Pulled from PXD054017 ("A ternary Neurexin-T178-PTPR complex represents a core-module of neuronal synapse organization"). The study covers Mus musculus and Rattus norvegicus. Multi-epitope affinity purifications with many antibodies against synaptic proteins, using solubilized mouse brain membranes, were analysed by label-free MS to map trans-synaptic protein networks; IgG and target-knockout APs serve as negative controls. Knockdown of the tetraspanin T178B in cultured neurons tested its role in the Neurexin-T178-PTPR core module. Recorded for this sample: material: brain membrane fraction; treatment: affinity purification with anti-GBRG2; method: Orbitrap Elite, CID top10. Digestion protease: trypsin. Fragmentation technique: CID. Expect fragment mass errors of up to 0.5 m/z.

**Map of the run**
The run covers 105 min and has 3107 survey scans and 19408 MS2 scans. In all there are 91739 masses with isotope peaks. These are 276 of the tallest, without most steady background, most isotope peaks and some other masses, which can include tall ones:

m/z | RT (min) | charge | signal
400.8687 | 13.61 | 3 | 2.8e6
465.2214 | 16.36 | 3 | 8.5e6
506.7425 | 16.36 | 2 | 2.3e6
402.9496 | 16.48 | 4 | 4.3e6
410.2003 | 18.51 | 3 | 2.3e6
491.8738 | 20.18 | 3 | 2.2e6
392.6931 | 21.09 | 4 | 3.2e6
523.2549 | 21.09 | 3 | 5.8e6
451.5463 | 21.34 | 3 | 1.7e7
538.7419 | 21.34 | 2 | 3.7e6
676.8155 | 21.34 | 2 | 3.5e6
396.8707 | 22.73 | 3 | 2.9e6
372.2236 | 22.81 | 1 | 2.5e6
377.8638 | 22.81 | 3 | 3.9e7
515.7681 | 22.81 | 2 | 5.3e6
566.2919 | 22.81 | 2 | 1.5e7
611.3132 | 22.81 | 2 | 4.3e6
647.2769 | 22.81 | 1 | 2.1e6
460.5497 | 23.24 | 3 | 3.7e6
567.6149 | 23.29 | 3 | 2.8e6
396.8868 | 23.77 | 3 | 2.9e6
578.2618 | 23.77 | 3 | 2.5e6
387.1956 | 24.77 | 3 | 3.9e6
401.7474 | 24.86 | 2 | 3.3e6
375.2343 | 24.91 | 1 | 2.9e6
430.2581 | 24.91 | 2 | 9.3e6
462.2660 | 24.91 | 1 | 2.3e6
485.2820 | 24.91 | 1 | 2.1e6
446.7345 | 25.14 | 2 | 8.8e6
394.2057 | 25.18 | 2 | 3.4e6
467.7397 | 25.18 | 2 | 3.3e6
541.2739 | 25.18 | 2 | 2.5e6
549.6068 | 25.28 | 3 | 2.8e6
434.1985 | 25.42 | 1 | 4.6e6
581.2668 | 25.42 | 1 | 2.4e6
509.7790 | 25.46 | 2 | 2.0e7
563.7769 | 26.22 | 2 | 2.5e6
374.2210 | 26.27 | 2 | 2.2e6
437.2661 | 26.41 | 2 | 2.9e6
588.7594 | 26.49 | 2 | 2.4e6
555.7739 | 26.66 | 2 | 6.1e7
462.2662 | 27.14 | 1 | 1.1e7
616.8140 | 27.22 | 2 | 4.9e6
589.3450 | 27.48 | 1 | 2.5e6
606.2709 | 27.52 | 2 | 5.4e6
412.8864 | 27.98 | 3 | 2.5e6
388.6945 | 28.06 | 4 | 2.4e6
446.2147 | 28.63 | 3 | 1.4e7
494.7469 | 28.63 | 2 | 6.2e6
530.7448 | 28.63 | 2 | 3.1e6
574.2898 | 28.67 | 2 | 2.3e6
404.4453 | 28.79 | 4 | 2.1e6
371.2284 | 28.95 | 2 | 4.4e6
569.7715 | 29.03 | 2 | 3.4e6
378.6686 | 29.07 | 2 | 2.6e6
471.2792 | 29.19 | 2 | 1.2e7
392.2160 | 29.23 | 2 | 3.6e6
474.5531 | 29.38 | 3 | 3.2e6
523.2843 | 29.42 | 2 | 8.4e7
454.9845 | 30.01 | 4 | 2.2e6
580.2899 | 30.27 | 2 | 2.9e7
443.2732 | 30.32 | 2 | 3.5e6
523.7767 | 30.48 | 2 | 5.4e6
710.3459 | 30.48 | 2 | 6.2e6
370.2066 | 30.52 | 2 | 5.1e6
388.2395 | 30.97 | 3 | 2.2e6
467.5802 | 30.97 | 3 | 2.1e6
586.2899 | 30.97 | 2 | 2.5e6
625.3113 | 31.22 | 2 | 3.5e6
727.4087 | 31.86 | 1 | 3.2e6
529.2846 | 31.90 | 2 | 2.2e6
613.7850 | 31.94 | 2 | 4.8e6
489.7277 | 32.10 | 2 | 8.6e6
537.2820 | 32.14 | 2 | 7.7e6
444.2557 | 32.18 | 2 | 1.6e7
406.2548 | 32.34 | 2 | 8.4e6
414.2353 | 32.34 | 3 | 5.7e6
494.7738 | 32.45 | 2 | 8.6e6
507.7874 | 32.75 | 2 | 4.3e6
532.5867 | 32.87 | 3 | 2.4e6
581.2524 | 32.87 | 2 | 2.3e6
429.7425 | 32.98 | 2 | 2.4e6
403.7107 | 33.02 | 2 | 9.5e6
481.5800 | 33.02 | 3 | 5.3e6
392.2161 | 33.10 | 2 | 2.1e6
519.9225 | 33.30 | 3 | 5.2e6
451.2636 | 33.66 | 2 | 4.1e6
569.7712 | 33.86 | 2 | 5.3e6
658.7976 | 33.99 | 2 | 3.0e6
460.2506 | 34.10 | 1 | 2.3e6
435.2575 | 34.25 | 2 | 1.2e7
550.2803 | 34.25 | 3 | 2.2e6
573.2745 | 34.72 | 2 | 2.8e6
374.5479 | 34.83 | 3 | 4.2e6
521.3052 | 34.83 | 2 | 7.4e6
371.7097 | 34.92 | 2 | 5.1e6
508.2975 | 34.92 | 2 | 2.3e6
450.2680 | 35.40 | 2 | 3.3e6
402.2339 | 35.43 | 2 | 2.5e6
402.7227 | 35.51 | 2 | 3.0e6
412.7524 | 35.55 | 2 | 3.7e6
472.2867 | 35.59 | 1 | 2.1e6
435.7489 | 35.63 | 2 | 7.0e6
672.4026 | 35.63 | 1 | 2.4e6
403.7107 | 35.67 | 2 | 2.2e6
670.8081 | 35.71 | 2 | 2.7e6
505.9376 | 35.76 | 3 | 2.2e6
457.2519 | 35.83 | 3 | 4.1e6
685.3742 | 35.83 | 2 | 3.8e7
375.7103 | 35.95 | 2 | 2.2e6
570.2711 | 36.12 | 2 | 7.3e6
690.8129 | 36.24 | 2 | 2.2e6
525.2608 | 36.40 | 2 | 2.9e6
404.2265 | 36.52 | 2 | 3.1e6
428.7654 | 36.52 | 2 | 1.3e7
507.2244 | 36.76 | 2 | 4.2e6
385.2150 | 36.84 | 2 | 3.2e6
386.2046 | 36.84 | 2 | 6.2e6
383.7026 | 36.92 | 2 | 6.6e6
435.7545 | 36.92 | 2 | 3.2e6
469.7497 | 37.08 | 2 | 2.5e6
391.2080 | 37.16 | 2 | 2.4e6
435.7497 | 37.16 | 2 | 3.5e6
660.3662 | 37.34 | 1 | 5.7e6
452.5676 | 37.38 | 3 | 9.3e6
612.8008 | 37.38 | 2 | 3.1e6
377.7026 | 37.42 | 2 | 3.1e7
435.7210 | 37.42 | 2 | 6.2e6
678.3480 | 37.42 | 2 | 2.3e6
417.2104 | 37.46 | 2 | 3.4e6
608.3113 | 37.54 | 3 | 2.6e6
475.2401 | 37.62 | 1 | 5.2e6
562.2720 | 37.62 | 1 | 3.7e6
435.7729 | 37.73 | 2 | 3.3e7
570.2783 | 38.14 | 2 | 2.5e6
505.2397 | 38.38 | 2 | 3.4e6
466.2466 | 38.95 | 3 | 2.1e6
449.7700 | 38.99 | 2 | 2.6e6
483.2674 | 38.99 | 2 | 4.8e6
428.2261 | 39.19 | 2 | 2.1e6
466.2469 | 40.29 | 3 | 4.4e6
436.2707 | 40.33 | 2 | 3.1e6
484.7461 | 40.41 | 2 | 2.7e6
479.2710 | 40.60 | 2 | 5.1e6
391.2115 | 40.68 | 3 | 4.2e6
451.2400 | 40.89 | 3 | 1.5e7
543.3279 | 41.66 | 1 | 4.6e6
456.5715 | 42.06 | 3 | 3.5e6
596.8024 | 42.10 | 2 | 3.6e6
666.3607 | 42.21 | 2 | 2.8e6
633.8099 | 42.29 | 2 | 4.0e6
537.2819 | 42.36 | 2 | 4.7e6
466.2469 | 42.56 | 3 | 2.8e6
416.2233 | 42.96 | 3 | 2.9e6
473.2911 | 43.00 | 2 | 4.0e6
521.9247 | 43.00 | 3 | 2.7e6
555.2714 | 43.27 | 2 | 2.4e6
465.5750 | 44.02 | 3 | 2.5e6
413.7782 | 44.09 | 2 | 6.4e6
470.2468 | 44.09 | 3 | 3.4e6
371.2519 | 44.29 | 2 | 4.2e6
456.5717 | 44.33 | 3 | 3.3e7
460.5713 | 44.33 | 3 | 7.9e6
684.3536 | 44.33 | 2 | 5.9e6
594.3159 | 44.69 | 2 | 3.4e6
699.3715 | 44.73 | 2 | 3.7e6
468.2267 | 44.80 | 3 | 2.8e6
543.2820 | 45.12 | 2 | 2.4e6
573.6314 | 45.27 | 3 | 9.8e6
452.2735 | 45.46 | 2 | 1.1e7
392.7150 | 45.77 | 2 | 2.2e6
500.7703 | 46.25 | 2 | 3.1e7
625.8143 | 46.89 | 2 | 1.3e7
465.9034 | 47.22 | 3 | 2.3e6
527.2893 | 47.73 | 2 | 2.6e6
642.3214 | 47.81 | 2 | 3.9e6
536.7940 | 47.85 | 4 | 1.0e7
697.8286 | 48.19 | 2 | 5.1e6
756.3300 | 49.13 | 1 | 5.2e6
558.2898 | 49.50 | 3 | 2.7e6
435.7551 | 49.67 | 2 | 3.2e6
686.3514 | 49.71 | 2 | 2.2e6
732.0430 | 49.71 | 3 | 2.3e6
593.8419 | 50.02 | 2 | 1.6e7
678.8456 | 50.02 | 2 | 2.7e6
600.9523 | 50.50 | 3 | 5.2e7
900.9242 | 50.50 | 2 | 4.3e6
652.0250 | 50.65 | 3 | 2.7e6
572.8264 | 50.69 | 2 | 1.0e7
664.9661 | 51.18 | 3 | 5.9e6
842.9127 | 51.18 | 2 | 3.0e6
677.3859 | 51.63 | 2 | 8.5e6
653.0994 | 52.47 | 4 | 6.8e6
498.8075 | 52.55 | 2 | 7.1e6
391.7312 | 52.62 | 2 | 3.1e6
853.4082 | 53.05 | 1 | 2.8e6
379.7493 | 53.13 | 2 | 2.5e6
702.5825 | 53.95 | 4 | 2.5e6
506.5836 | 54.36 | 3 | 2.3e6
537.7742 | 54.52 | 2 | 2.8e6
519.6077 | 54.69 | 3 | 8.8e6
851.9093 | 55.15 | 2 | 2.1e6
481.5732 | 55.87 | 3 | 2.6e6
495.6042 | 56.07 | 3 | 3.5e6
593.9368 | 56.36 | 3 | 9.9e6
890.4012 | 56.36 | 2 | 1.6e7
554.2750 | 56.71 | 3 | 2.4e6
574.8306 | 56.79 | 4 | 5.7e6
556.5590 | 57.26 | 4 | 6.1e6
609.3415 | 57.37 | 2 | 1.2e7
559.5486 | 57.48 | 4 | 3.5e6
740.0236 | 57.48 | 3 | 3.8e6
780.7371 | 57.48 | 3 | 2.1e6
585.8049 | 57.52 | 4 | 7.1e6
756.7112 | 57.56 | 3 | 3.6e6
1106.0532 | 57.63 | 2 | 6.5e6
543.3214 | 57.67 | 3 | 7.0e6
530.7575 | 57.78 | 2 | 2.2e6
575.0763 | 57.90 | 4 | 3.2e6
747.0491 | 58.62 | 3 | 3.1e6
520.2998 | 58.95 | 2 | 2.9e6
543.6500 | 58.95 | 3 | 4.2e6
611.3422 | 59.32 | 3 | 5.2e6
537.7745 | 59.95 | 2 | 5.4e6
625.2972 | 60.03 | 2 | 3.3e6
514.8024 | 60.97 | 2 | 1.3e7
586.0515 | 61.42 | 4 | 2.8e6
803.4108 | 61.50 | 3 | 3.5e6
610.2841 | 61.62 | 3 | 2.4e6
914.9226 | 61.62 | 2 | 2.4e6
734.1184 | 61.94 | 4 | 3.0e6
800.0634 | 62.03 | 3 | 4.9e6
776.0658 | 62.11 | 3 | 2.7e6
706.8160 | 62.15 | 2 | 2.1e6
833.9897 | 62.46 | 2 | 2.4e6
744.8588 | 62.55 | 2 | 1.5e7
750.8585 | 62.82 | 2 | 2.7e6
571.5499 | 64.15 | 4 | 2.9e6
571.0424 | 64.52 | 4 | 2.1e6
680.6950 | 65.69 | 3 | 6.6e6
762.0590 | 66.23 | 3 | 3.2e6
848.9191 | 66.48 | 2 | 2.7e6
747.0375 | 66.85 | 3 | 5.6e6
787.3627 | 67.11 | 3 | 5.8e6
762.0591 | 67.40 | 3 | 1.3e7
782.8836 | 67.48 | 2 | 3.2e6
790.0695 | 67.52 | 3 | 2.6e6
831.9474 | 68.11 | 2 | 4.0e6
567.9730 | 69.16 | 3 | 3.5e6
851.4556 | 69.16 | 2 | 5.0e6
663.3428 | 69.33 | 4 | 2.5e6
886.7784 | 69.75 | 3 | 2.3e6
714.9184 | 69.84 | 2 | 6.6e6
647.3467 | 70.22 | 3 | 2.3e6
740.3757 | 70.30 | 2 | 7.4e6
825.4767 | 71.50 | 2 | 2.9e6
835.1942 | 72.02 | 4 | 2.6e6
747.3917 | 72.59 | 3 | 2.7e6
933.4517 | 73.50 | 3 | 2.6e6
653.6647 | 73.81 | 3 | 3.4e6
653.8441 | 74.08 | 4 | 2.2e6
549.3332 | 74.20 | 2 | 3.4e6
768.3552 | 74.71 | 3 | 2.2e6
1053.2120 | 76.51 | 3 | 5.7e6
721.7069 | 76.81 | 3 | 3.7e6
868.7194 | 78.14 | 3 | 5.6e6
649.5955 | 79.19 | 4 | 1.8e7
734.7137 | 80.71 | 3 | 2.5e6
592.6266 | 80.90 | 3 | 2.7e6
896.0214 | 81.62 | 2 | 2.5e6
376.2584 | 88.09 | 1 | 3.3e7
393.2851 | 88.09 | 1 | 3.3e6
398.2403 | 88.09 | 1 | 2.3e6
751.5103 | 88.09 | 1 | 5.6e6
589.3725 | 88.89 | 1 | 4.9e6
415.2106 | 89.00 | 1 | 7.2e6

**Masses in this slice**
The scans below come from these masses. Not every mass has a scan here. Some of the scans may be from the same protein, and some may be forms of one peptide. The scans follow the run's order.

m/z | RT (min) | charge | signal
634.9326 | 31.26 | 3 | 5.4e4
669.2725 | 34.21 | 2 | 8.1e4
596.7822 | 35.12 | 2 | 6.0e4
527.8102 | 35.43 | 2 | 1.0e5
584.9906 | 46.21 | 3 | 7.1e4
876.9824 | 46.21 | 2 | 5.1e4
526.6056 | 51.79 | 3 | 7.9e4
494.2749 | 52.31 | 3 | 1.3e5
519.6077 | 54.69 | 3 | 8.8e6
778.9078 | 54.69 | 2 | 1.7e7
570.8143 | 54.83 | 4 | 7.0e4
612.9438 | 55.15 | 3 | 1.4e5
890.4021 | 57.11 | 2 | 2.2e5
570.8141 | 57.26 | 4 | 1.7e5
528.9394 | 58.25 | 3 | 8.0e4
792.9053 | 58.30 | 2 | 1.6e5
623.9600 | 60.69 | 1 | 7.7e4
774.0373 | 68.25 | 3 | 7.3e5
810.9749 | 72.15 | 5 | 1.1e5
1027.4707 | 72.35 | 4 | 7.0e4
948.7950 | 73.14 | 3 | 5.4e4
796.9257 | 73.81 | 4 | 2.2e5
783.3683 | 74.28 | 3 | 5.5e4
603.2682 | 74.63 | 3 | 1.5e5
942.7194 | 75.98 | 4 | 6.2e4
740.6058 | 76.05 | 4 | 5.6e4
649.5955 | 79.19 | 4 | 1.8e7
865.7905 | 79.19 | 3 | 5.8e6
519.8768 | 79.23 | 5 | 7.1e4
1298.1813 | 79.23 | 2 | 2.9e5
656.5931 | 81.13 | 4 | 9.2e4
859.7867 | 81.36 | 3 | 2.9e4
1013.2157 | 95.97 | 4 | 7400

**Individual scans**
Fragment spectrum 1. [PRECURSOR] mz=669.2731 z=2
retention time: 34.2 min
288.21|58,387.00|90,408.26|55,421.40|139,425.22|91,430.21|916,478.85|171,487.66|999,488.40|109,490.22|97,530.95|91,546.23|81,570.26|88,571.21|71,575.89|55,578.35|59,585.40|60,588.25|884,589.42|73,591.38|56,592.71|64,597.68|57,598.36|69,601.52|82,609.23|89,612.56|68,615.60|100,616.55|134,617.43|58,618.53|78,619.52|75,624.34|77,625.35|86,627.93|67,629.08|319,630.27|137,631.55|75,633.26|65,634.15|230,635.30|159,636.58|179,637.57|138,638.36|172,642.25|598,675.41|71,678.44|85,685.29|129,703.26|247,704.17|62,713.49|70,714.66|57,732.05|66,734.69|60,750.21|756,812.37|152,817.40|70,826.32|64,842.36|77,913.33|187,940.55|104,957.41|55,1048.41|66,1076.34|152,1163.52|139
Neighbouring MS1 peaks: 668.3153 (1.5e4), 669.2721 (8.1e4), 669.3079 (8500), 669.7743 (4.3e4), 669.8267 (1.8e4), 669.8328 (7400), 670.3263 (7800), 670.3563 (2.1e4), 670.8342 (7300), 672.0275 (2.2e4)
Fragment annotation: [(425.22, "y3"), (430.21, "y6(2+)"), (478.85, "y7-18(2+)"), (487.66, "y7(2+)"), (570.26, "y4-18"), (588.25, "y4"), (589.42, "y4 iso1"), (685.29, "y5-18"), (703.26, "y5"), (704.17, "y5 iso1"), (750.21, "b6"), (842.36, "y6-17"), (913.33, "b7"), (957.41, "y7-17"), (1048.41, "a8"), (1076.34, "b8"), (1163.52, "b9")]
Assignment: [Formyl]-GYDDRDYYSR
Match probability: 85%
Source protein: Transformer-2 protein homolog beta (Tra2b, P62996)

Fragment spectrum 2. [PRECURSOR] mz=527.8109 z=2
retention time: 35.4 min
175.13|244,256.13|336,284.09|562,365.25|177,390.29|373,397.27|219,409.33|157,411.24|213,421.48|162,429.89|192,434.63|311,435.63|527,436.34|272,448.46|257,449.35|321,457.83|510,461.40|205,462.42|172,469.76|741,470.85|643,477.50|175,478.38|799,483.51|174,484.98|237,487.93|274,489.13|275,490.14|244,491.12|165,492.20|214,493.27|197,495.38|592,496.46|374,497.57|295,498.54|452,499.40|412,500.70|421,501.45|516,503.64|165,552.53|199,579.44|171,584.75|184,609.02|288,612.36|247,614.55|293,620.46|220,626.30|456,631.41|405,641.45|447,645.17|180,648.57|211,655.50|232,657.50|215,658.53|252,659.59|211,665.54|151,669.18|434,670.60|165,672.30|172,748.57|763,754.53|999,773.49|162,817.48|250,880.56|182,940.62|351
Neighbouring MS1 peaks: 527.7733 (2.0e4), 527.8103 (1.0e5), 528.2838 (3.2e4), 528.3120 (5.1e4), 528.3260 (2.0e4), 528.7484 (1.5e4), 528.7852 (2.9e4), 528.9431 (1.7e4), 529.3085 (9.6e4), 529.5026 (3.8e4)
Fragment annotation: nothing assigned
Assignment: unknown

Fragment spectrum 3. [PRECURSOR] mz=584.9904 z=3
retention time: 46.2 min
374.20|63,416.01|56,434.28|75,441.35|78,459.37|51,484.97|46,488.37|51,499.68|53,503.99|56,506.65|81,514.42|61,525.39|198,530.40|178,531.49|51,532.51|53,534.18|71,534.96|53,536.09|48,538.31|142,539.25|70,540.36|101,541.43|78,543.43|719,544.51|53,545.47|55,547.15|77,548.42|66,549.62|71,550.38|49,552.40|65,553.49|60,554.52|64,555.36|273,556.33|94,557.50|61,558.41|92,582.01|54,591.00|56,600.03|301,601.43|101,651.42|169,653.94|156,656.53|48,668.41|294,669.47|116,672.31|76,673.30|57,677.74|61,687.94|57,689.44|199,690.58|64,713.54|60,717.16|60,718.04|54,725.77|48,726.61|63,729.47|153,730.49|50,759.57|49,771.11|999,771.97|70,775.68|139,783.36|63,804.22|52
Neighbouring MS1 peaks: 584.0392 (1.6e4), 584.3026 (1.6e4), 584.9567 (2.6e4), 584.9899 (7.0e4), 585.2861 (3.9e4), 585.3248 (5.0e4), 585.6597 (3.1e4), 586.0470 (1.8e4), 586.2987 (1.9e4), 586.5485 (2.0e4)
Fragment annotation: [(374.20, "y4"), (530.40, "y5"), (531.49, "y5 iso1"), (538.31, "b6-17"), (543.43, "y12(2+)"), (555.36, "b6"), (556.33, "b6 iso1"), (600.03, "y13(2+)"), (601.43, "y6"), (651.42, "b7-17"), (668.41, "b7"), (669.47, "b7 iso1"), (729.47, "y8"), (730.49, "y8 iso1"), (775.68, "b17(2+)")]
Assignment: GAAQNIIPASTGAAK[Formyl]AVGK
Match probability: 85%
Source protein: Glyceraldehyde-3-phosphate dehydrogenase (Gapdh, P16858)

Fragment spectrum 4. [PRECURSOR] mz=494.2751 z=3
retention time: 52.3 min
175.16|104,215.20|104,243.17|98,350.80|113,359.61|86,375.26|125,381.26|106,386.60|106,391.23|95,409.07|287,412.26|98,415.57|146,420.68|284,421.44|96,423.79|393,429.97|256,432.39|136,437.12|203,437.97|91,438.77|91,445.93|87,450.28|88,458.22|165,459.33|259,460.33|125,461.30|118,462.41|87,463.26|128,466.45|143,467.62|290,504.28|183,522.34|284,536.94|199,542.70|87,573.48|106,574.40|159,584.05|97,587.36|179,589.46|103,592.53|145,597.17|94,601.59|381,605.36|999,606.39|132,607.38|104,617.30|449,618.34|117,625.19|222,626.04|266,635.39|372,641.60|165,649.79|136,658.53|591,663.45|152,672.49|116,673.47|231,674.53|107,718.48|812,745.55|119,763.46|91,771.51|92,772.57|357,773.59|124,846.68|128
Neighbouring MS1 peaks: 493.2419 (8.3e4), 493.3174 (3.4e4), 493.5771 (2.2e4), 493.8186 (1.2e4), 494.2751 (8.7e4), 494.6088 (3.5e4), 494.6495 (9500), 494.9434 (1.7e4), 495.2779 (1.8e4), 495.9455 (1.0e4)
Fragment annotation: [(175.16, "y1"), (375.26, "y3"), (381.26, "a3"), (391.23, "b3-18"), (423.79, "y7(2+)"), (459.33, "y4-17"), (504.28, "b4-18"), (522.34, "b4"), (536.94, "y9(2+)"), (587.36, "y5-18"), (601.59, "y10(2+)"), (605.36, "y5"), (606.39, "y5 iso1"), (617.30, "b5-18"), (635.39, "b5"), (658.53, "y11(2+)"), (718.48, "y6"), (763.46, "b6")]
Assignment: [Formyl]-HNEIIKLETSIR
Match probability: 85%
Source protein: Syntaxin-1B (Stx1b, P61264)

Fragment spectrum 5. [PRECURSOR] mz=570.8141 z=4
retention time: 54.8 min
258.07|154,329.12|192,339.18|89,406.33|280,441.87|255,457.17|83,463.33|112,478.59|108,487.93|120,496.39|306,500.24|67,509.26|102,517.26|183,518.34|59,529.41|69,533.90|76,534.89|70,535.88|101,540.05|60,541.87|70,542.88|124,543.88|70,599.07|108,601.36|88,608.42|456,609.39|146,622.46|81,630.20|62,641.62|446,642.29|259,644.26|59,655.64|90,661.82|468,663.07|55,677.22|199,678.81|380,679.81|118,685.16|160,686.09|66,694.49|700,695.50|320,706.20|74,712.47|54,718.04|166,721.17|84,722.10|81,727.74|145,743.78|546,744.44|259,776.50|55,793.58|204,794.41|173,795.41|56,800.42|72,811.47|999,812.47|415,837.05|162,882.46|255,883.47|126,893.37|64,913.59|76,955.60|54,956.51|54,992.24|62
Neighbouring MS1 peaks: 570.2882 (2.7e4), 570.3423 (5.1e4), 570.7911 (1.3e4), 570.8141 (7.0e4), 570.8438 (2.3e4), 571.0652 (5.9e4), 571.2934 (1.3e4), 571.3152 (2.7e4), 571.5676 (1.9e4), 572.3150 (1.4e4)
Fragment annotation: [(500.24, "y4"), (509.26, "b5"), (608.42, "b6"), (609.39, "b6 iso1"), (661.82, "y17(3+)"), (694.49, "y11(2+)"), (743.78, "y12(2+)"), (776.50, "b8-18"), (793.58, "y13(2+)"), (837.05, "y14(2+)"), (893.37, "b9"), (992.24, "y17(2+)")]
Assignment: VPTPNVSVVDLTC[Carbamidomethyl]RLEK[Carbamidomethyl]PAK
Match probability: 45%
Other candidates: VPTPNVSVVD[Carbamidomethyl]LTC[Carbamidomethyl]RLEKPAK (10%); VPTPNVSVVDLTC[Carbamidomethyl]RLE[Carbamidomethyl]KPAK (10%); VPTPNVSVVDLTC[Carbamidomethyl]RLEKPAK[Carbamidomethyl] (5%)
Source protein: Glyceraldehyde-3-phosphate dehydrogenase (Gapdh, P16858), if the peptide is right

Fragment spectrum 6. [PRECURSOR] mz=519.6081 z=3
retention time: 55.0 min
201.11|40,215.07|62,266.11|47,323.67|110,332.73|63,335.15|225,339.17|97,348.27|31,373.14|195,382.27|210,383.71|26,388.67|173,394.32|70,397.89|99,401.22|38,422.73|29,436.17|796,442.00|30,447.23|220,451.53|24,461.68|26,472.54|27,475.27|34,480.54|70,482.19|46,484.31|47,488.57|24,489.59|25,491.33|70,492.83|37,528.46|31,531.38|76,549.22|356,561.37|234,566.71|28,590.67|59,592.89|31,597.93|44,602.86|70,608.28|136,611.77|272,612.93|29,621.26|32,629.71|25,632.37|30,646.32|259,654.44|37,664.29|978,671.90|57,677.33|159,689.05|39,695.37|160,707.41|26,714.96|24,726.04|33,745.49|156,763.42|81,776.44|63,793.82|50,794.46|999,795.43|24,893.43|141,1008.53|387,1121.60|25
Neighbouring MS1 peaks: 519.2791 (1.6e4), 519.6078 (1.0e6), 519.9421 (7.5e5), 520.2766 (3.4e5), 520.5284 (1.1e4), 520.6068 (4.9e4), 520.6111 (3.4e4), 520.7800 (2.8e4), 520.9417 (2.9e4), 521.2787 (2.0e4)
Fragment annotation: [(332.73, "y5(2+)"), (335.15, "y2"), (339.17, "b7-18(2+)"), (348.27, "b7(2+)"), (382.27, "y6(2+)"), (388.67, "b8-18(2+)"), (397.89, "b8(2+)"), (436.17, "y3"), (447.23, "b9(2+)"), (475.27, "y8(2+)"), (491.33, "b5-18"), (549.22, "y4"), (561.37, "b11(2+)"), (602.86, "b12-18(2+)"), (608.28, "b6"), (611.77, "b12(2+)"), (646.32, "y5-18"), (664.29, "y5"), (677.33, "b7-18"), (695.37, "b7"), (763.42, "y6"), (776.44, "b8-18"), (794.46, "b8"), (795.43, "b8 iso1"), (893.43, "b9"), (1008.53, "b10"), (1121.60, "b11")]
Assignment: VPTPNVSVVDLTC[Carbamidomethyl]R
Match probability: 99%
Source protein: Glyceraldehyde-3-phosphate dehydrogenase (Gapdh, P16858) (or a close relative)

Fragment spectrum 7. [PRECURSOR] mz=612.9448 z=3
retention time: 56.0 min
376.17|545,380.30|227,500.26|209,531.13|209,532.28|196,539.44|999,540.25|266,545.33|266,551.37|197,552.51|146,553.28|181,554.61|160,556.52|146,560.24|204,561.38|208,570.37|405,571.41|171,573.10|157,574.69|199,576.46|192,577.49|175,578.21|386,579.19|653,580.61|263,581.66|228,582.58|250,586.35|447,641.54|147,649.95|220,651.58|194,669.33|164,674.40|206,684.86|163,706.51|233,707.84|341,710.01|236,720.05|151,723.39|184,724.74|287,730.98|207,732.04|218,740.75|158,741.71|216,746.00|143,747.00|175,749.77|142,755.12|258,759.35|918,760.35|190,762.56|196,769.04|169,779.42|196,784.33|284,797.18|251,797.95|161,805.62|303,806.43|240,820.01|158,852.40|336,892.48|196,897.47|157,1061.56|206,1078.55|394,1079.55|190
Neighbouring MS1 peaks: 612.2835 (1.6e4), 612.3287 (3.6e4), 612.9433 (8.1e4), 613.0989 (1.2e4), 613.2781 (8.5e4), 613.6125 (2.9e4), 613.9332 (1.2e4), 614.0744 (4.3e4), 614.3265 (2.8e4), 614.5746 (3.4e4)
Fragment annotation: [(376.17, "y3"), (500.26, "b4"), (539.44, "y4"), (540.25, "y4 iso1"), (649.95, "b10(2+)"), (669.33, "y10(2+)"), (759.35, "y6"), (762.56, "y11(2+)"), (805.62, "y12(2+)"), (892.48, "b7"), (1078.55, "b8"), (1079.55, "b8 iso1")]
Assignment: LISWYDNE[Carbamidomethyl]YGYSNR
Match probability: 50%
Other candidates: LISWYD[Carbamidomethyl]NEYGYSNR (15%)
Source protein: Glyceraldehyde-3-phosphate dehydrogenase (Gapdh, P16858), if the peptide is right

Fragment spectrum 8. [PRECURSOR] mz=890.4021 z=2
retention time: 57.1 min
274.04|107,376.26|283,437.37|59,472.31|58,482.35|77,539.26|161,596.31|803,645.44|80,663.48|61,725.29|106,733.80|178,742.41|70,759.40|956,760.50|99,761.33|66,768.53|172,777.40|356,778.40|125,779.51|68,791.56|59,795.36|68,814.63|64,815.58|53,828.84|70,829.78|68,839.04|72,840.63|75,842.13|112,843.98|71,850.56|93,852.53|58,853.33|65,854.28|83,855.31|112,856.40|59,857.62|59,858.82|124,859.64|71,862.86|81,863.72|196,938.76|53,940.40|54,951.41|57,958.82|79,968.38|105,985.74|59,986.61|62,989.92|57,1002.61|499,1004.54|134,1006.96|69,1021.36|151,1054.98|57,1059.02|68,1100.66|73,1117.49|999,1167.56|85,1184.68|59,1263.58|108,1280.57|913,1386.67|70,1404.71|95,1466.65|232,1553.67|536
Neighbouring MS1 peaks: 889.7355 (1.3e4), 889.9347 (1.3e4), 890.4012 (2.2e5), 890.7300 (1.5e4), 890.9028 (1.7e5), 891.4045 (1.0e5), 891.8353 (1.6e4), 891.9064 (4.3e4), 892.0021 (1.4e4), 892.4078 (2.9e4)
Fragment annotation: [(376.26, "y3"), (472.31, "a4"), (482.35, "b4-18"), (539.26, "y4"), (596.31, "y5"), (645.44, "b5-18"), (663.48, "b5"), (733.80, "y11(2+)"), (742.41, "y6-17"), (759.40, "y6"), (768.53, "y12-18(2+)"), (777.40, "y12(2+)"), (778.40, "b6"), (779.51, "b6 iso1"), (1002.61, "y8"), (1004.54, "b8-17"), (1117.49, "y9"), (1167.56, "b9-17"), (1184.68, "b9"), (1263.58, "y10-17"), (1280.57, "y10"), (1386.67, "b11-18"), (1404.71, "b11"), (1466.65, "y11"), (1553.67, "y12")]
Assignment: LISWYDNEYGYSNR
Match probability: 99%
Source protein: Glyceraldehyde-3-phosphate dehydrogenase (Gapdh, P16858)

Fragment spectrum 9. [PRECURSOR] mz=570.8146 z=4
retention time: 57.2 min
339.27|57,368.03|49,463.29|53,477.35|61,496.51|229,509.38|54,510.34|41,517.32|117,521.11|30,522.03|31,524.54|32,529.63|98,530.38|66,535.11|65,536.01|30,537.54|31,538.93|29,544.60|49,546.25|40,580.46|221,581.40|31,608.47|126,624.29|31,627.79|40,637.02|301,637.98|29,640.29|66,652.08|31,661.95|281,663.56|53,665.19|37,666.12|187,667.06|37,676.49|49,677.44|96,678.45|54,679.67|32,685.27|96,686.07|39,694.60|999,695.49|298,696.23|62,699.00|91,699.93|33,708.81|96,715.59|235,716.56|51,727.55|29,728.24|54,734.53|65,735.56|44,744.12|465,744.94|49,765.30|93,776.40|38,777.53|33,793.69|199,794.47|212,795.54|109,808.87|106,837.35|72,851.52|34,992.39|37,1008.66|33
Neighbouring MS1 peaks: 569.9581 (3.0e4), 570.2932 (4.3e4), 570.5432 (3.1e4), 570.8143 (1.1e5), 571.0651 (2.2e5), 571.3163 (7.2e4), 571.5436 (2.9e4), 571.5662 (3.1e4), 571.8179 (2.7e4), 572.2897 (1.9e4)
Fragment annotation: [(509.38, "b5"), (580.46, "y9(2+) or a6"), (608.47, "b6"), (637.02, "y10(2+)"), (661.95, "y17(3+)"), (677.44, "b7-18"), (694.60, "y11(2+)"), (744.12, "y12(2+)"), (793.69, "y13(2+)"), (794.47, "b8"), (795.54, "b8 iso1"), (1008.66, "b10")]
Assignment: VPTPNVSVVDLTC[Carbamidomethyl]RLEK[Carbamidomethyl]PAK
Match probability: 40%
Other candidates: VPTPNVSVVDLTC[Carbamidomethyl]RLE[Carbamidomethyl]KPAK (25%)
Source protein: Glyceraldehyde-3-phosphate dehydrogenase (Gapdh, P16858), if the peptide is right

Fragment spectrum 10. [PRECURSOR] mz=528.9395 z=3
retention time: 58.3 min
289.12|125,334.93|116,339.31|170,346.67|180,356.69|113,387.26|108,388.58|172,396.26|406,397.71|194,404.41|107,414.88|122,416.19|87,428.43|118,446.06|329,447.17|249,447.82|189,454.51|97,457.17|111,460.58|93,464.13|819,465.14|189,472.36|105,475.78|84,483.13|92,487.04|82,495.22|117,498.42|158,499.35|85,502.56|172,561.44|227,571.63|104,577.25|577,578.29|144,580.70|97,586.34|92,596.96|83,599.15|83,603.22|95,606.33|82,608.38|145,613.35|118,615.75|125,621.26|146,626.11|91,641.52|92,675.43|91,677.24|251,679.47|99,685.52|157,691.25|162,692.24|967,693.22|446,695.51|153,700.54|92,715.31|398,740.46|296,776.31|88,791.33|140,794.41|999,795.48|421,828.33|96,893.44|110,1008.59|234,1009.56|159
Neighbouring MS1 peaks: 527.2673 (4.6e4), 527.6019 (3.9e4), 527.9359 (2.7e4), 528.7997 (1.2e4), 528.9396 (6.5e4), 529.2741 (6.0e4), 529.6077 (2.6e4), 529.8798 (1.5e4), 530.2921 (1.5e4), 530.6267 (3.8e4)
Against scan 6, this peptide measures about 27.99 Da heavier. The peaks in common include that scan's b6, b8, b8(2+), b9, b10 and b11(2+). Moved by the same mass, divided by the ion's charge: scan 6's b12(2+) to 626.11, y3 to 464.13, y4 to 577.25, y5 to 692.24, y6 to 791.33.
Fragment annotation: [(396.26, "y6(2+)"), (397.71, "b8(2+)"), (446.06, "y7(2+)"), (464.13, "y3"), (465.14, "y3 iso1"), (561.44, "b11(2+)"), (577.25, "y4"), (578.29, "y4 iso1"), (608.38, "b6"), (626.11, "b12(2+)"), (692.24, "y5"), (693.22, "y5 iso1"), (791.33, "y6"), (794.41, "b8"), (795.48, "b8 iso1"), (893.44, "b9"), (1008.59, "b10"), (1009.56, "b10 iso1")]
Assignment: VPTPNVSVVDLT[Formyl]C[Carbamidomethyl]R
Match probability: 90%
Source protein: Glyceraldehyde-3-phosphate dehydrogenase (Gapdh, P16858) (or a close relative)

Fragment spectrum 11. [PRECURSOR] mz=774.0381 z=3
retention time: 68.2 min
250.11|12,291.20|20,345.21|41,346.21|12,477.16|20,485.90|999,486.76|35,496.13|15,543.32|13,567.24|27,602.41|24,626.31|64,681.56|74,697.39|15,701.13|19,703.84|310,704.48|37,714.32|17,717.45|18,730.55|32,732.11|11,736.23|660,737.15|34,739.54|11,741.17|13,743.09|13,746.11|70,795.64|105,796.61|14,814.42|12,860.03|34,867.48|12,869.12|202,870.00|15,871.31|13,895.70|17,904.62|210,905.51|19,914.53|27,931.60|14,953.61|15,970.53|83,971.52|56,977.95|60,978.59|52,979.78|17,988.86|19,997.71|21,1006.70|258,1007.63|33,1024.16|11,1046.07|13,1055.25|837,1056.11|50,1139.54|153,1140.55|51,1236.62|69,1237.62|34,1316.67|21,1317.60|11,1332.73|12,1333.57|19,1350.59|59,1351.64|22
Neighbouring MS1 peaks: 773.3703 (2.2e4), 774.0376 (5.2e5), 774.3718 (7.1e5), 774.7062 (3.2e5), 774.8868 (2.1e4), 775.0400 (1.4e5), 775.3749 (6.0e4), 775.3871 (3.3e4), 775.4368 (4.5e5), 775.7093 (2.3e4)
Fragment annotation: [(345.21, "y3"), (485.90, "y9(2+)"), (567.24, "b6-17"), (602.41, "y6"), (681.56, "y12(2+)"), (703.84, "y19(3+)"), (736.23, "y20(3+)"), (746.11, "y13(2+)"), (795.64, "y14(2+)"), (869.12, "y15(2+)"), (904.62, "y16(2+)"), (970.53, "y9"), (971.52, "y9 iso1"), (977.95, "y17(2+)"), (1006.70, "y18(2+)"), (1055.25, "y19(2+)"), (1350.59, "b12"), (1351.64, "b12 iso1")]
Assignment: NPPGFAFVEFEDPRDAADAVR
Match probability: 99%
Source protein: Serine/arginine-rich splicing factor 3 (Srsf3, P84104)

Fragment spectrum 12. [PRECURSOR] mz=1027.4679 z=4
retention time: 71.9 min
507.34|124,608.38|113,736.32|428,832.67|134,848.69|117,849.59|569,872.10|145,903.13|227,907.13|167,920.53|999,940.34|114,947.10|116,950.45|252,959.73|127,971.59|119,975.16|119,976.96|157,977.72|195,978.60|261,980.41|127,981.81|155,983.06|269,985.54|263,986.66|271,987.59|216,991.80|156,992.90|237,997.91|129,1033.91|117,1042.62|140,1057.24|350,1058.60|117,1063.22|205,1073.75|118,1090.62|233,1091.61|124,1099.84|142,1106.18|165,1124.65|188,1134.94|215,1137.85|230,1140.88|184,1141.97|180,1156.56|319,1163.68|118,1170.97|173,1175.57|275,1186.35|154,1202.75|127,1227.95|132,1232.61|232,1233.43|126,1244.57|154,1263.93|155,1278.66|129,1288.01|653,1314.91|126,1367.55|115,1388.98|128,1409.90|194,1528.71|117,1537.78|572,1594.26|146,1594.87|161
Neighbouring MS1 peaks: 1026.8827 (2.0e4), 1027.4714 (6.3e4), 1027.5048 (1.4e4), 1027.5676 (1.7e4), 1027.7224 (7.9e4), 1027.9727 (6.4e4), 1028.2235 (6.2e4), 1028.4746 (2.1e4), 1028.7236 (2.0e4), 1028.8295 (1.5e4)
Fragment annotation: nothing assigned
Assignment: no peptide assigned

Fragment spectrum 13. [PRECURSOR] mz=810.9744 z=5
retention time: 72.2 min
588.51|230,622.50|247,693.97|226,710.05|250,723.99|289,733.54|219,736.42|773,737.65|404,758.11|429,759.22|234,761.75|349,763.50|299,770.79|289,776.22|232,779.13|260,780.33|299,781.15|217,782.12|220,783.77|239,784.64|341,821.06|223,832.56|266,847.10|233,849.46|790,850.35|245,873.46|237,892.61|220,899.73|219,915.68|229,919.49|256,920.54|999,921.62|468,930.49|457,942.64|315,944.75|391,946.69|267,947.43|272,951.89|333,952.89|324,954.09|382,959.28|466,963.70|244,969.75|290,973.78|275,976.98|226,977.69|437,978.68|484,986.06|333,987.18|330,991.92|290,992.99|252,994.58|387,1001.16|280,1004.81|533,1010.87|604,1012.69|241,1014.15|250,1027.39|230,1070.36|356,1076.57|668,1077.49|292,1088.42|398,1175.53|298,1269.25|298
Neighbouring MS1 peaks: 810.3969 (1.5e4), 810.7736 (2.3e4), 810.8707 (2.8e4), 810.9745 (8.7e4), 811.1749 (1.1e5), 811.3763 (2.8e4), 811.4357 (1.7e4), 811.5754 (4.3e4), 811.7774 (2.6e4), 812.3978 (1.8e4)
Fragment annotation: [(622.50, "y5"), (736.42, "y6"), (849.46, "y7 or b8"), (920.54, "y8"), (921.62, "y8 iso1"), (959.28, "y27(3+)"), (1076.57, "b10"), (1077.49, "b10 iso1")]
Assignment: GILGYTEDQVVSC[Carbamidomethyl]DFNSNSHSSTFDAGAGIALNDNFVK isolated at M+1
Match probability: 55%
Source protein: Glyceraldehyde-3-phosphate dehydrogenase (Gapdh, P16858), if the peptide is right

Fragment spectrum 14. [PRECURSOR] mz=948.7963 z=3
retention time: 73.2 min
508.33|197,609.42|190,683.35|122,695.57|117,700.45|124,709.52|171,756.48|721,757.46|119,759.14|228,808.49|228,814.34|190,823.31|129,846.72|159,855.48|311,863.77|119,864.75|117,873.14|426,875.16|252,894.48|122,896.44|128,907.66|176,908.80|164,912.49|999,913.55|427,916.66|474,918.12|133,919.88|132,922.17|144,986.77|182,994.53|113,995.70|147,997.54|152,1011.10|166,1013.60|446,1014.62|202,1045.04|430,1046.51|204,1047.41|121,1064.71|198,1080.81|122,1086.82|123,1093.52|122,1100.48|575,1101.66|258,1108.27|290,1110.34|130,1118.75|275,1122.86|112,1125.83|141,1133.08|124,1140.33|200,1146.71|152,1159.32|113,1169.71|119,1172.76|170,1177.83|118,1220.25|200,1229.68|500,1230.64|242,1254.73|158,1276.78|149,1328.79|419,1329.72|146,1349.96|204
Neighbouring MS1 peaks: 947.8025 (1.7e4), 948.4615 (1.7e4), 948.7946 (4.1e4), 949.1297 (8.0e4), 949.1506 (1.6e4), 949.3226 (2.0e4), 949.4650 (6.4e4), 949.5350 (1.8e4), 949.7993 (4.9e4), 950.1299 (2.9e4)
Fragment annotation: [(508.33, "y4"), (609.42, "y5"), (700.45, "b13-18(2+)"), (709.52, "b13(2+)"), (756.48, "y6"), (757.46, "y6 iso1"), (759.14, "b14(2+)"), (808.49, "b15(2+)"), (855.48, "y7"), (873.14, "b16(2+)"), (894.48, "y8-18"), (907.66, "b17-18(2+)"), (912.49, "y8"), (913.55, "y8 iso1"), (916.66, "b17(2+)"), (995.70, "b19(2+)"), (997.54, "b9"), (1013.60, "y9"), (1014.62, "y9 iso1"), (1045.04, "b20(2+)"), (1100.48, "y10"), (1101.66, "y10 iso1"), (1118.75, "b21(2+)"), (1229.68, "y11"), (1230.64, "y11 iso1"), (1254.73, "b12"), (1328.79, "y12"), (1329.72, "y12 iso1"), (1349.96, "b25(2+)")]
Assignment: PTNIKWGEAGAEYVVESTGVFTTMEK
Match probability: 99%
Source protein: Glyceraldehyde-3-phosphate dehydrogenase (Gapdh, P16858)

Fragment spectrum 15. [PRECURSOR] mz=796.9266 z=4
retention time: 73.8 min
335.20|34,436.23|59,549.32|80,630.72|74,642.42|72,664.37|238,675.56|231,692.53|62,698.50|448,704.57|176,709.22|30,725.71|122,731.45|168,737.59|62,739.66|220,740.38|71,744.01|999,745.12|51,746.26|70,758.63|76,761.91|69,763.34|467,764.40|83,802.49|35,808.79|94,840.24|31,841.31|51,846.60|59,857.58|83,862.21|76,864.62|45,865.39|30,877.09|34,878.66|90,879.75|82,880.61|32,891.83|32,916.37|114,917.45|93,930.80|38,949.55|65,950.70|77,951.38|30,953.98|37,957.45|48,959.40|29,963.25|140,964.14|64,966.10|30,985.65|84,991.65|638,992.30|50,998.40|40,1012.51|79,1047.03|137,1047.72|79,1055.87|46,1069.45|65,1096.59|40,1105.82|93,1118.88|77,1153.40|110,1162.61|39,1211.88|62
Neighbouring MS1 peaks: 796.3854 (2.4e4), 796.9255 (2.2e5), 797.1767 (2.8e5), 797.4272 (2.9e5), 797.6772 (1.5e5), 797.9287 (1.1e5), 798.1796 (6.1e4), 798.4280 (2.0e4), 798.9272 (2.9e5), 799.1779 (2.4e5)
Relative to scan 6, the neutral mass is about 1627.87 Da heavier. The peaks in common include scan 6's y2, y3, y4, y5 and y6. Shifted by that mass, divided by the ion's charge: that scan's b8(2+) to 1211.88 (b23(2+) here).
Fragment annotation: [(335.20, "y2"), (436.23, "y3"), (549.32, "y4"), (664.37, "y5"), (763.34, "y6"), (764.40, "y6 iso1"), (864.62, "b16(2+)"), (878.66, "y24(3+)"), (916.37, "y25(3+)"), (930.80, "y16(2+)"), (949.55, "y8"), (966.10, "y17(2+)"), (991.65, "y27(3+)"), (1118.88, "b21(2+)"), (1153.40, "b22-18(2+)"), (1162.61, "y10"), (1211.88, "b23(2+)")]
Assignment: VIPELN[Deamidated]GKLTGMAFRVPTPNVSVVDLTC[Carbamidomethyl]R
Match probability: 70%
Other candidates: VIPELNGKLTGMAFRVPTPN[Deamidated]VSVVDLTC[Carbamidomethyl]R (15%)
Source protein: Glyceraldehyde-3-phosphate dehydrogenase (Gapdh, P16858) (or a close relative)

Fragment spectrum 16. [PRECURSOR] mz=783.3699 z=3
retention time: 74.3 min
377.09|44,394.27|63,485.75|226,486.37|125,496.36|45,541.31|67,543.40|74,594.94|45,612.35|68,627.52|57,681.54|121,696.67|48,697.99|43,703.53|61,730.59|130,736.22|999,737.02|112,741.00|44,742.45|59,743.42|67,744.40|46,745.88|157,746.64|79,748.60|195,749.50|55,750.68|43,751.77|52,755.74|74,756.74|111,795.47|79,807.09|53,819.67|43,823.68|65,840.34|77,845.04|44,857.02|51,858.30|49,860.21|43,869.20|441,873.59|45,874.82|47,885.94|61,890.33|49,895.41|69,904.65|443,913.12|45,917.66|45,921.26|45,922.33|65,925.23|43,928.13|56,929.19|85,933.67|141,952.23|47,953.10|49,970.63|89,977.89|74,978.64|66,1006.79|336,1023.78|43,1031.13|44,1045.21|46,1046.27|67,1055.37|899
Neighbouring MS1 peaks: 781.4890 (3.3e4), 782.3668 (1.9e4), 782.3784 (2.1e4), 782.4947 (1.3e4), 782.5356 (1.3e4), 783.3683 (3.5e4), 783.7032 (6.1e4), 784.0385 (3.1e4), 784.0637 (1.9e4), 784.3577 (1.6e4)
Against scan 11, this peptide measures about 28.00 Da heavier. The peaks in common include scan 11's y12(2+), y13(2+), y14(2+), y15(2+), y16(2+), y18(2+), y19(2+) and y20(3+).
Fragment annotation: [(394.27, "b4"), (485.75, "y9(2+)"), (541.31, "b5"), (543.40, "y10(2+)"), (612.35, "b6"), (681.54, "y12(2+)"), (736.22, "y20(3+)"), (745.88, "y13(2+)"), (795.47, "y14(2+)"), (858.30, "b8"), (869.20, "y15(2+)"), (873.59, "y8"), (904.65, "y16(2+)"), (970.63, "y9"), (1006.79, "y18(2+)"), (1055.37, "y19(2+)")]
Assignment: [Formyl]-NPPGFAFVEFEDPRDAADAVR
Match probability: 85%
Source protein: Serine/arginine-rich splicing factor 3 (Srsf3, P84104)

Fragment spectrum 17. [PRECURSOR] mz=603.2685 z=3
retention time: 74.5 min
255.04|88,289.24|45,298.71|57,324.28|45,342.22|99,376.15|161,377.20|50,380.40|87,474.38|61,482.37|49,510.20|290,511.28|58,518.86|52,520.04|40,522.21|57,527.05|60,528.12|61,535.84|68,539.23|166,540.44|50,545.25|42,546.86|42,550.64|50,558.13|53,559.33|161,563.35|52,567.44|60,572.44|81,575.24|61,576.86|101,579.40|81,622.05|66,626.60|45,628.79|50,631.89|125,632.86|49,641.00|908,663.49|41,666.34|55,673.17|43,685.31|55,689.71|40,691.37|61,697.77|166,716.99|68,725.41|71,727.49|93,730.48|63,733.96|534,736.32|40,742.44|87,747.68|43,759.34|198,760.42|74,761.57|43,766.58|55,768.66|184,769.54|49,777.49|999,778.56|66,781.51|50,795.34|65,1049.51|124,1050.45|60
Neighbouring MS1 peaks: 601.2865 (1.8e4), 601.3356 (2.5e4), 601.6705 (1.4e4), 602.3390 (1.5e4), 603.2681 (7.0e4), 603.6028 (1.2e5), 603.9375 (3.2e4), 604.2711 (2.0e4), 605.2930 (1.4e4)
Compared with scan 8, this peptide measures about 27.99 Da heavier. Recurring here: scan 8's y3, y4, y6, y11(2+) and y12(2+). Moved by the same mass: that scan's b5 to 691.37.
Fragment annotation: [(255.04, "b2"), (289.24, "y2"), (342.22, "b3"), (376.15, "y3"), (377.20, "y3 iso1"), (380.40, "y6(2+)"), (510.20, "b4-18"), (511.28, "b4-18 iso1"), (522.21, "y4-17"), (539.23, "y4"), (559.33, "y9(2+)"), (631.89, "y10-18(2+)"), (641.00, "y10(2+)"), (691.37, "b5"), (733.96, "y11(2+)"), (759.34, "y6"), (777.49, "y12(2+)"), (1049.51, "b8"), (1050.45, "b8 iso1")]
Assignment: [Formyl]-LISWYDNEYGYSNR
Match probability: 75%
Source protein: Glyceraldehyde-3-phosphate dehydrogenase (Gapdh, P16858), if the peptide is right

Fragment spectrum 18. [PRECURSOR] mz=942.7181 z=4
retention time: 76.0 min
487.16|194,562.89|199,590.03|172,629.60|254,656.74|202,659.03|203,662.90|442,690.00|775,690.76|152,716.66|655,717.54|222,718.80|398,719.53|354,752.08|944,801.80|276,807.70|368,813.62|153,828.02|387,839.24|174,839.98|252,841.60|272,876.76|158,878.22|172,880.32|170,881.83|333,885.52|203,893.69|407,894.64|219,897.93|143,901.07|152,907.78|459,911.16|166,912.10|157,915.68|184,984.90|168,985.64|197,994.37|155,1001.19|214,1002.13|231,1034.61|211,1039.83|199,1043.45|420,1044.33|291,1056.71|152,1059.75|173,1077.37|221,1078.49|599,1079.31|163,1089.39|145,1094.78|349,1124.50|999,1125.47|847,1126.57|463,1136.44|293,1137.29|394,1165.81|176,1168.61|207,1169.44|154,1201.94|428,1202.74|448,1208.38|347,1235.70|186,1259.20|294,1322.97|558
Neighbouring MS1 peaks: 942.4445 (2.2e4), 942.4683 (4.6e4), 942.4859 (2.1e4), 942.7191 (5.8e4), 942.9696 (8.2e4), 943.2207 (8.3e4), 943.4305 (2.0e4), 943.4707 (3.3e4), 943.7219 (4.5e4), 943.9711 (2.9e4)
Fragment annotation: nothing assigned
Assignment: no reliable match

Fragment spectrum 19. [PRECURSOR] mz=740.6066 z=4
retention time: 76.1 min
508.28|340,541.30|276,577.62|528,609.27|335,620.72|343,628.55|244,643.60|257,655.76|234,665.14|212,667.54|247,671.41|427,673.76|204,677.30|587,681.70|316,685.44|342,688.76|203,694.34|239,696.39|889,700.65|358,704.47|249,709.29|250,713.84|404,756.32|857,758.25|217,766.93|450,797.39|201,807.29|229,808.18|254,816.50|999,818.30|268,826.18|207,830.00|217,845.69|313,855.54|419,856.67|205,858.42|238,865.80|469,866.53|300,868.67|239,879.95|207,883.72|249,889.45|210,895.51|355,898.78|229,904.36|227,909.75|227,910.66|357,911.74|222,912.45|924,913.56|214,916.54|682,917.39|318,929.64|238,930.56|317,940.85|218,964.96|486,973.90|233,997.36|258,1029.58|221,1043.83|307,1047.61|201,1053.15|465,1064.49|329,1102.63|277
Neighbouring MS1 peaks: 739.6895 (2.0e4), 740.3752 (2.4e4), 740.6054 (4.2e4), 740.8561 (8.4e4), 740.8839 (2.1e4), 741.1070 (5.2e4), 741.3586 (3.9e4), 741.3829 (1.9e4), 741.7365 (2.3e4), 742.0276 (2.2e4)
Relative to scan 14, this peptide measures about 115.03 Da heavier. Recurring here: that scan's y4, y5 and y6. Moved by the same mass, divided by the ion's charge: scan 14's b13(2+) to 766.93 (b14(2+) here), b14(2+) to 816.50 (b15(2+) here), b15(2+) to 865.80 (b16(2+) here), b16(2+) to 930.56 (b17(2+) here), b17(2+) to 973.90 (b18(2+) here).
Fragment annotation: [(508.28, "y4"), (541.30, "b5"), (609.27, "y5"), (685.44, "b13(2+)"), (756.32, "y6"), (766.93, "b14(2+)"), (816.50, "b15(2+)"), (855.54, "y7 or b7"), (865.80, "b16(2+)"), (912.45, "y8 or b8"), (930.56, "b17(2+)"), (973.90, "b18(2+)"), (1053.15, "y20(2+) or b20(2+)"), (1102.63, "b21(2+)")]
Assignment: DPTNIKWGEAGAEYVVESTGVFTTMEK
Match probability: 99%
Source protein: Glyceraldehyde-3-phosphate dehydrogenase (Gapdh, P16858)

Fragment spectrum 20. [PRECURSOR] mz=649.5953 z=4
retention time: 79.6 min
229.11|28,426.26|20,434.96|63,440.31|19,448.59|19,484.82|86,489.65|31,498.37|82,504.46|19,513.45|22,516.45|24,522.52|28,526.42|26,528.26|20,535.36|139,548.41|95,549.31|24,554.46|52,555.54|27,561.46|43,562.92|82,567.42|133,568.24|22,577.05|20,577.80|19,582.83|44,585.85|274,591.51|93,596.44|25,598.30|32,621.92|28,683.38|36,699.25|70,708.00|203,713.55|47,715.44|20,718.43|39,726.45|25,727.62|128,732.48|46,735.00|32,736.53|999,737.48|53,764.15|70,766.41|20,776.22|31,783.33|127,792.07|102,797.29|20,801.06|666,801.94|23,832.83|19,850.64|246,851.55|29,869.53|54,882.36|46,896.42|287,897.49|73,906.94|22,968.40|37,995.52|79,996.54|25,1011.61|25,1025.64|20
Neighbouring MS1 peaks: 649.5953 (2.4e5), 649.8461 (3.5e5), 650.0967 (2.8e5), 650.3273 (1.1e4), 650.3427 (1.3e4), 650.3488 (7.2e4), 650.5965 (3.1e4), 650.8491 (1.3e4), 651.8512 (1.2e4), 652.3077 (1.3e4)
Fragment annotation: [(484.82, "y9(2+)"), (498.37, "b9(2+)"), (535.36, "y10(2+)"), (548.41, "y5"), (549.31, "y5 iso1"), (562.92, "b10(2+)"), (567.42, "y16(3+)"), (585.85, "y11(2+)"), (591.51, "b11(2+)"), (708.00, "y13(2+)"), (713.55, "b13(2+)"), (726.45, "b6"), (727.62, "y14-18(2+)"), (732.48, "y7"), (736.53, "y14(2+)"), (783.33, "b7"), (792.07, "y15-18(2+)"), (801.06, "y15(2+)"), (850.64, "y16(2+)"), (869.53, "y8"), (896.42, "b8"), (897.49, "b8 iso1"), (906.94, "y17(2+)"), (995.52, "b9"), (996.54, "b9 iso1")]
Assignment: VIHDNFGIVEGLMTTVHAITATQK
Match probability: 99%
Source protein: Glyceraldehyde-3-phosphate dehydrogenase (Gapdh, P16858)

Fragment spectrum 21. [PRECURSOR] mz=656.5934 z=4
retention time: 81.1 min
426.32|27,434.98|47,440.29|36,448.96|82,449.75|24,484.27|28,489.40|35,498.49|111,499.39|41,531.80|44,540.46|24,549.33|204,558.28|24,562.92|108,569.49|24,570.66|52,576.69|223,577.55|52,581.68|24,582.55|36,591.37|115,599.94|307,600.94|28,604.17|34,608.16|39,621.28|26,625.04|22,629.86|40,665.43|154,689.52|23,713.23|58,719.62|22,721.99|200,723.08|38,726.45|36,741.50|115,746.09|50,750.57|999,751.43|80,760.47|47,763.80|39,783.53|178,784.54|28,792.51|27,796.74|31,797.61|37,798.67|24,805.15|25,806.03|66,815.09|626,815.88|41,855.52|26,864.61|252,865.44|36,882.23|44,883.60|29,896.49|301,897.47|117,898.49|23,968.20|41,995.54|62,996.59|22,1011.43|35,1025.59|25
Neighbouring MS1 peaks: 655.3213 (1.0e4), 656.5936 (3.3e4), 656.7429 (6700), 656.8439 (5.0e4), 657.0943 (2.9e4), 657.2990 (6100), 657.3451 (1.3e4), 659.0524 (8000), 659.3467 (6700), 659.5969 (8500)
Fragment annotation: [(448.96, "b8(2+)"), (498.49, "b9(2+)"), (549.33, "y10(2+)"), (558.28, "y5-18"), (562.92, "b10(2+)"), (576.69, "y16(3+)"), (591.37, "b11(2+)"), (599.94, "y11(2+)"), (665.43, "y12(2+)"), (721.99, "y13(2+)"), (726.45, "b6"), (741.50, "y14-18(2+)"), (750.57, "y14(2+)"), (760.47, "y7"), (783.53, "b7"), (784.54, "b7 iso1"), (815.09, "y15(2+)"), (864.61, "y16(2+)"), (896.49, "b8"), (897.47, "y8"), (898.49, "y8 iso1"), (995.54, "b9")]
Assignment: VIHDNFGIVEGLMTTVHAIT[Formyl]ATQK
Match probability: 45%
Other candidates: VIHDNFGIVEGLMTTVHAITAT[Formyl]QK (45%)
Source protein: Glyceraldehyde-3-phosphate dehydrogenase (Gapdh, P16858)

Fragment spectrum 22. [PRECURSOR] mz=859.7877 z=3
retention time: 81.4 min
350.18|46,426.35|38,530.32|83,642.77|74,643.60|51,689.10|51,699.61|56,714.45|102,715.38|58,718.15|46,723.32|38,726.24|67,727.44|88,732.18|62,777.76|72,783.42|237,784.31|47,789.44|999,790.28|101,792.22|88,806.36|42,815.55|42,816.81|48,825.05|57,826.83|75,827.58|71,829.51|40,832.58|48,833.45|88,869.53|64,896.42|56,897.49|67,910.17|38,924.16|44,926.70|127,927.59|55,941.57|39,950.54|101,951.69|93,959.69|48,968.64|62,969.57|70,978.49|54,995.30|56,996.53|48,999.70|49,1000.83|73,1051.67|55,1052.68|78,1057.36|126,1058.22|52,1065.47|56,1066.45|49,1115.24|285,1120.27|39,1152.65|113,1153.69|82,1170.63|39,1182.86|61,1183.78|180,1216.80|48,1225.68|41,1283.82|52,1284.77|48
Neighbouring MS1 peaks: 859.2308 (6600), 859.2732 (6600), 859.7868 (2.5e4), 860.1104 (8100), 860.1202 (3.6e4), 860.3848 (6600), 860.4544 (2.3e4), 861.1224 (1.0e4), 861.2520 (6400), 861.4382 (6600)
Fragment annotation: nothing assigned
Assignment: not identified

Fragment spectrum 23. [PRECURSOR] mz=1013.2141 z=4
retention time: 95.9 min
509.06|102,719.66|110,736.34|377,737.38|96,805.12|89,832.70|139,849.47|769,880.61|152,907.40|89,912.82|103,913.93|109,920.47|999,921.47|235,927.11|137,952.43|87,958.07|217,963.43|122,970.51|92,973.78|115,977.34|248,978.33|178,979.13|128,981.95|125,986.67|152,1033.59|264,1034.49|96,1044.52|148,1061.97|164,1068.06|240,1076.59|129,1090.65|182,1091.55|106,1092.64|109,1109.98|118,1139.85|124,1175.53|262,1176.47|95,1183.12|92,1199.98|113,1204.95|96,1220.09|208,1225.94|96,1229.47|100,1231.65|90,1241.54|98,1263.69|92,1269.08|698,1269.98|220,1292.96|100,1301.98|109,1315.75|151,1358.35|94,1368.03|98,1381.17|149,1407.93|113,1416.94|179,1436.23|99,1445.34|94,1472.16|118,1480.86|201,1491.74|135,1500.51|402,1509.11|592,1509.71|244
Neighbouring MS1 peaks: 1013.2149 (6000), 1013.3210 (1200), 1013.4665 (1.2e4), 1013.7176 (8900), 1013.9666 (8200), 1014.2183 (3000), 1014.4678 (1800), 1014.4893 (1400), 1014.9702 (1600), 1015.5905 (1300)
Fragment annotation: [(736.34, "y6"), (737.38, "y6 iso1"), (849.47, "y7"), (913.93, "y18(2+)"), (920.47, "y8"), (921.47, "y8 iso1"), (1033.59, "y9"), (1034.49, "y9 iso1"), (1076.59, "b10"), (1090.65, "y10"), (1091.55, "y10 iso1"), (1175.53, "b11"), (1176.47, "b11 iso1"), (1199.98, "b22(2+)"), (1381.17, "b25(2+)"), (1416.94, "b26(2+)"), (1436.23, "b27-18(2+)"), (1445.34, "b27(2+)"), (1480.86, "b28(2+)"), (1509.11, "b29(2+)")]
Assignment: GILGYTEDQVVSC[Carbamidomethyl]DFNSNSHSSTFDAGAGIALNDNFVK
Match probability: 90%
Source protein: Glyceraldehyde-3-phosphate dehydrogenase (Gapdh, P16858)

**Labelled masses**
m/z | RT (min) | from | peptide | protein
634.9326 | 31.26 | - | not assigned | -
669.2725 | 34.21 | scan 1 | [Formyl]-GYDDRDYYSR | Tra2b
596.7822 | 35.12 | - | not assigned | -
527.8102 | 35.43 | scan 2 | not assigned | -
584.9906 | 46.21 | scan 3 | GAAQNIIPASTGAAK[Formyl]AVGK | Gapdh
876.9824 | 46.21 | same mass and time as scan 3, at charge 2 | GAAQNIIPASTGAAK[Formyl]AVGK | Gapdh
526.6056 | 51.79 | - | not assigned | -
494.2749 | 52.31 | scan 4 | [Formyl]-HNEIIKLETSIR | Stx1b
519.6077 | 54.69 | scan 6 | VPTPNVSVVDLTC[Carbamidomethyl]R | Gapdh (or a close relative)
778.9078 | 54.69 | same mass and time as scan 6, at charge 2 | VPTPNVSVVDLTC[Carbamidomethyl]R | Gapdh (or a close relative)
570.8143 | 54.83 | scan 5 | VPTPNVSVVDLTC[Carbamidomethyl]RLEK[Carbamidomethyl]PAK (only a guess) | Gapdh, if the peptide is right
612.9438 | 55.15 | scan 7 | LISWYDNE[Carbamidomethyl]YGYSNR (uncertain) | Gapdh, if the peptide is right
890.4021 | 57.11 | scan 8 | LISWYDNEYGYSNR | Gapdh
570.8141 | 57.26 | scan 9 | VPTPNVSVVDLTC[Carbamidomethyl]RLEK[Carbamidomethyl]PAK (only a guess) | Gapdh, if the peptide is right
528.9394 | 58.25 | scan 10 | VPTPNVSVVDLT[Formyl]C[Carbamidomethyl]R | Gapdh (or a close relative)
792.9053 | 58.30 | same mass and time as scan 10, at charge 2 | VPTPNVSVVDLT[Formyl]C[Carbamidomethyl]R | Gapdh (or a close relative)
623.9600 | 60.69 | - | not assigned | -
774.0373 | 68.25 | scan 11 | NPPGFAFVEFEDPRDAADAVR | Srsf3
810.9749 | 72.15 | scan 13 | GILGYTEDQVVSC[Carbamidomethyl]DFNSNSHSSTFDAGAGIALNDNFVK isolated at M+1 (uncertain) | Gapdh, if the peptide is right
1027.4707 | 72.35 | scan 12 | not assigned | -
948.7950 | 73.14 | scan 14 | PTNIKWGEAGAEYVVESTGVFTTMEK | Gapdh
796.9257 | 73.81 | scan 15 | VIPELN[Deamidated]GKLTGMAFRVPTPNVSVVDLTC[Carbamidomethyl]R (site uncertain) | Gapdh (or a close relative)
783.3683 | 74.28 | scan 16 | [Formyl]-NPPGFAFVEFEDPRDAADAVR | Srsf3
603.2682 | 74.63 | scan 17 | [Formyl]-LISWYDNEYGYSNR (uncertain) | Gapdh, if the peptide is right
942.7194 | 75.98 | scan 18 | not assigned | -
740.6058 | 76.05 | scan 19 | DPTNIKWGEAGAEYVVESTGVFTTMEK | Gapdh
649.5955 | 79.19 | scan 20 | VIHDNFGIVEGLMTTVHAITATQK | Gapdh
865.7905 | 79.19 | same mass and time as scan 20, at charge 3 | VIHDNFGIVEGLMTTVHAITATQK | Gapdh
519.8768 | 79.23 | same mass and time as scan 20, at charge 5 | VIHDNFGIVEGLMTTVHAITATQK | Gapdh
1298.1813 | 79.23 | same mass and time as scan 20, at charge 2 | VIHDNFGIVEGLMTTVHAITATQK | Gapdh
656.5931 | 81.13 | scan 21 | VIHDNFGIVEGLMTTVHAIT[Formyl]ATQK (site uncertain) | Gapdh
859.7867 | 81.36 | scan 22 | not assigned | -
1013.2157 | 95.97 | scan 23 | GILGYTEDQVVSC[Carbamidomethyl]DFNSNSHSSTFDAGAGIALNDNFVK | Gapdh

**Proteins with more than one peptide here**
- Scans 3, 6, 8, 10, 14, 15, 19, 20, 21 and 23: 8 peptides of Glyceraldehyde-3-phosphate dehydrogenase (Gapdh, P16858). These scans cover residues 79-105, 161-184, 199-246 and 270-321 of its 333 residues. 2 of the peptides could also come from a close relative. Scans 5, 7, 9, 13 and 17 may belong here too.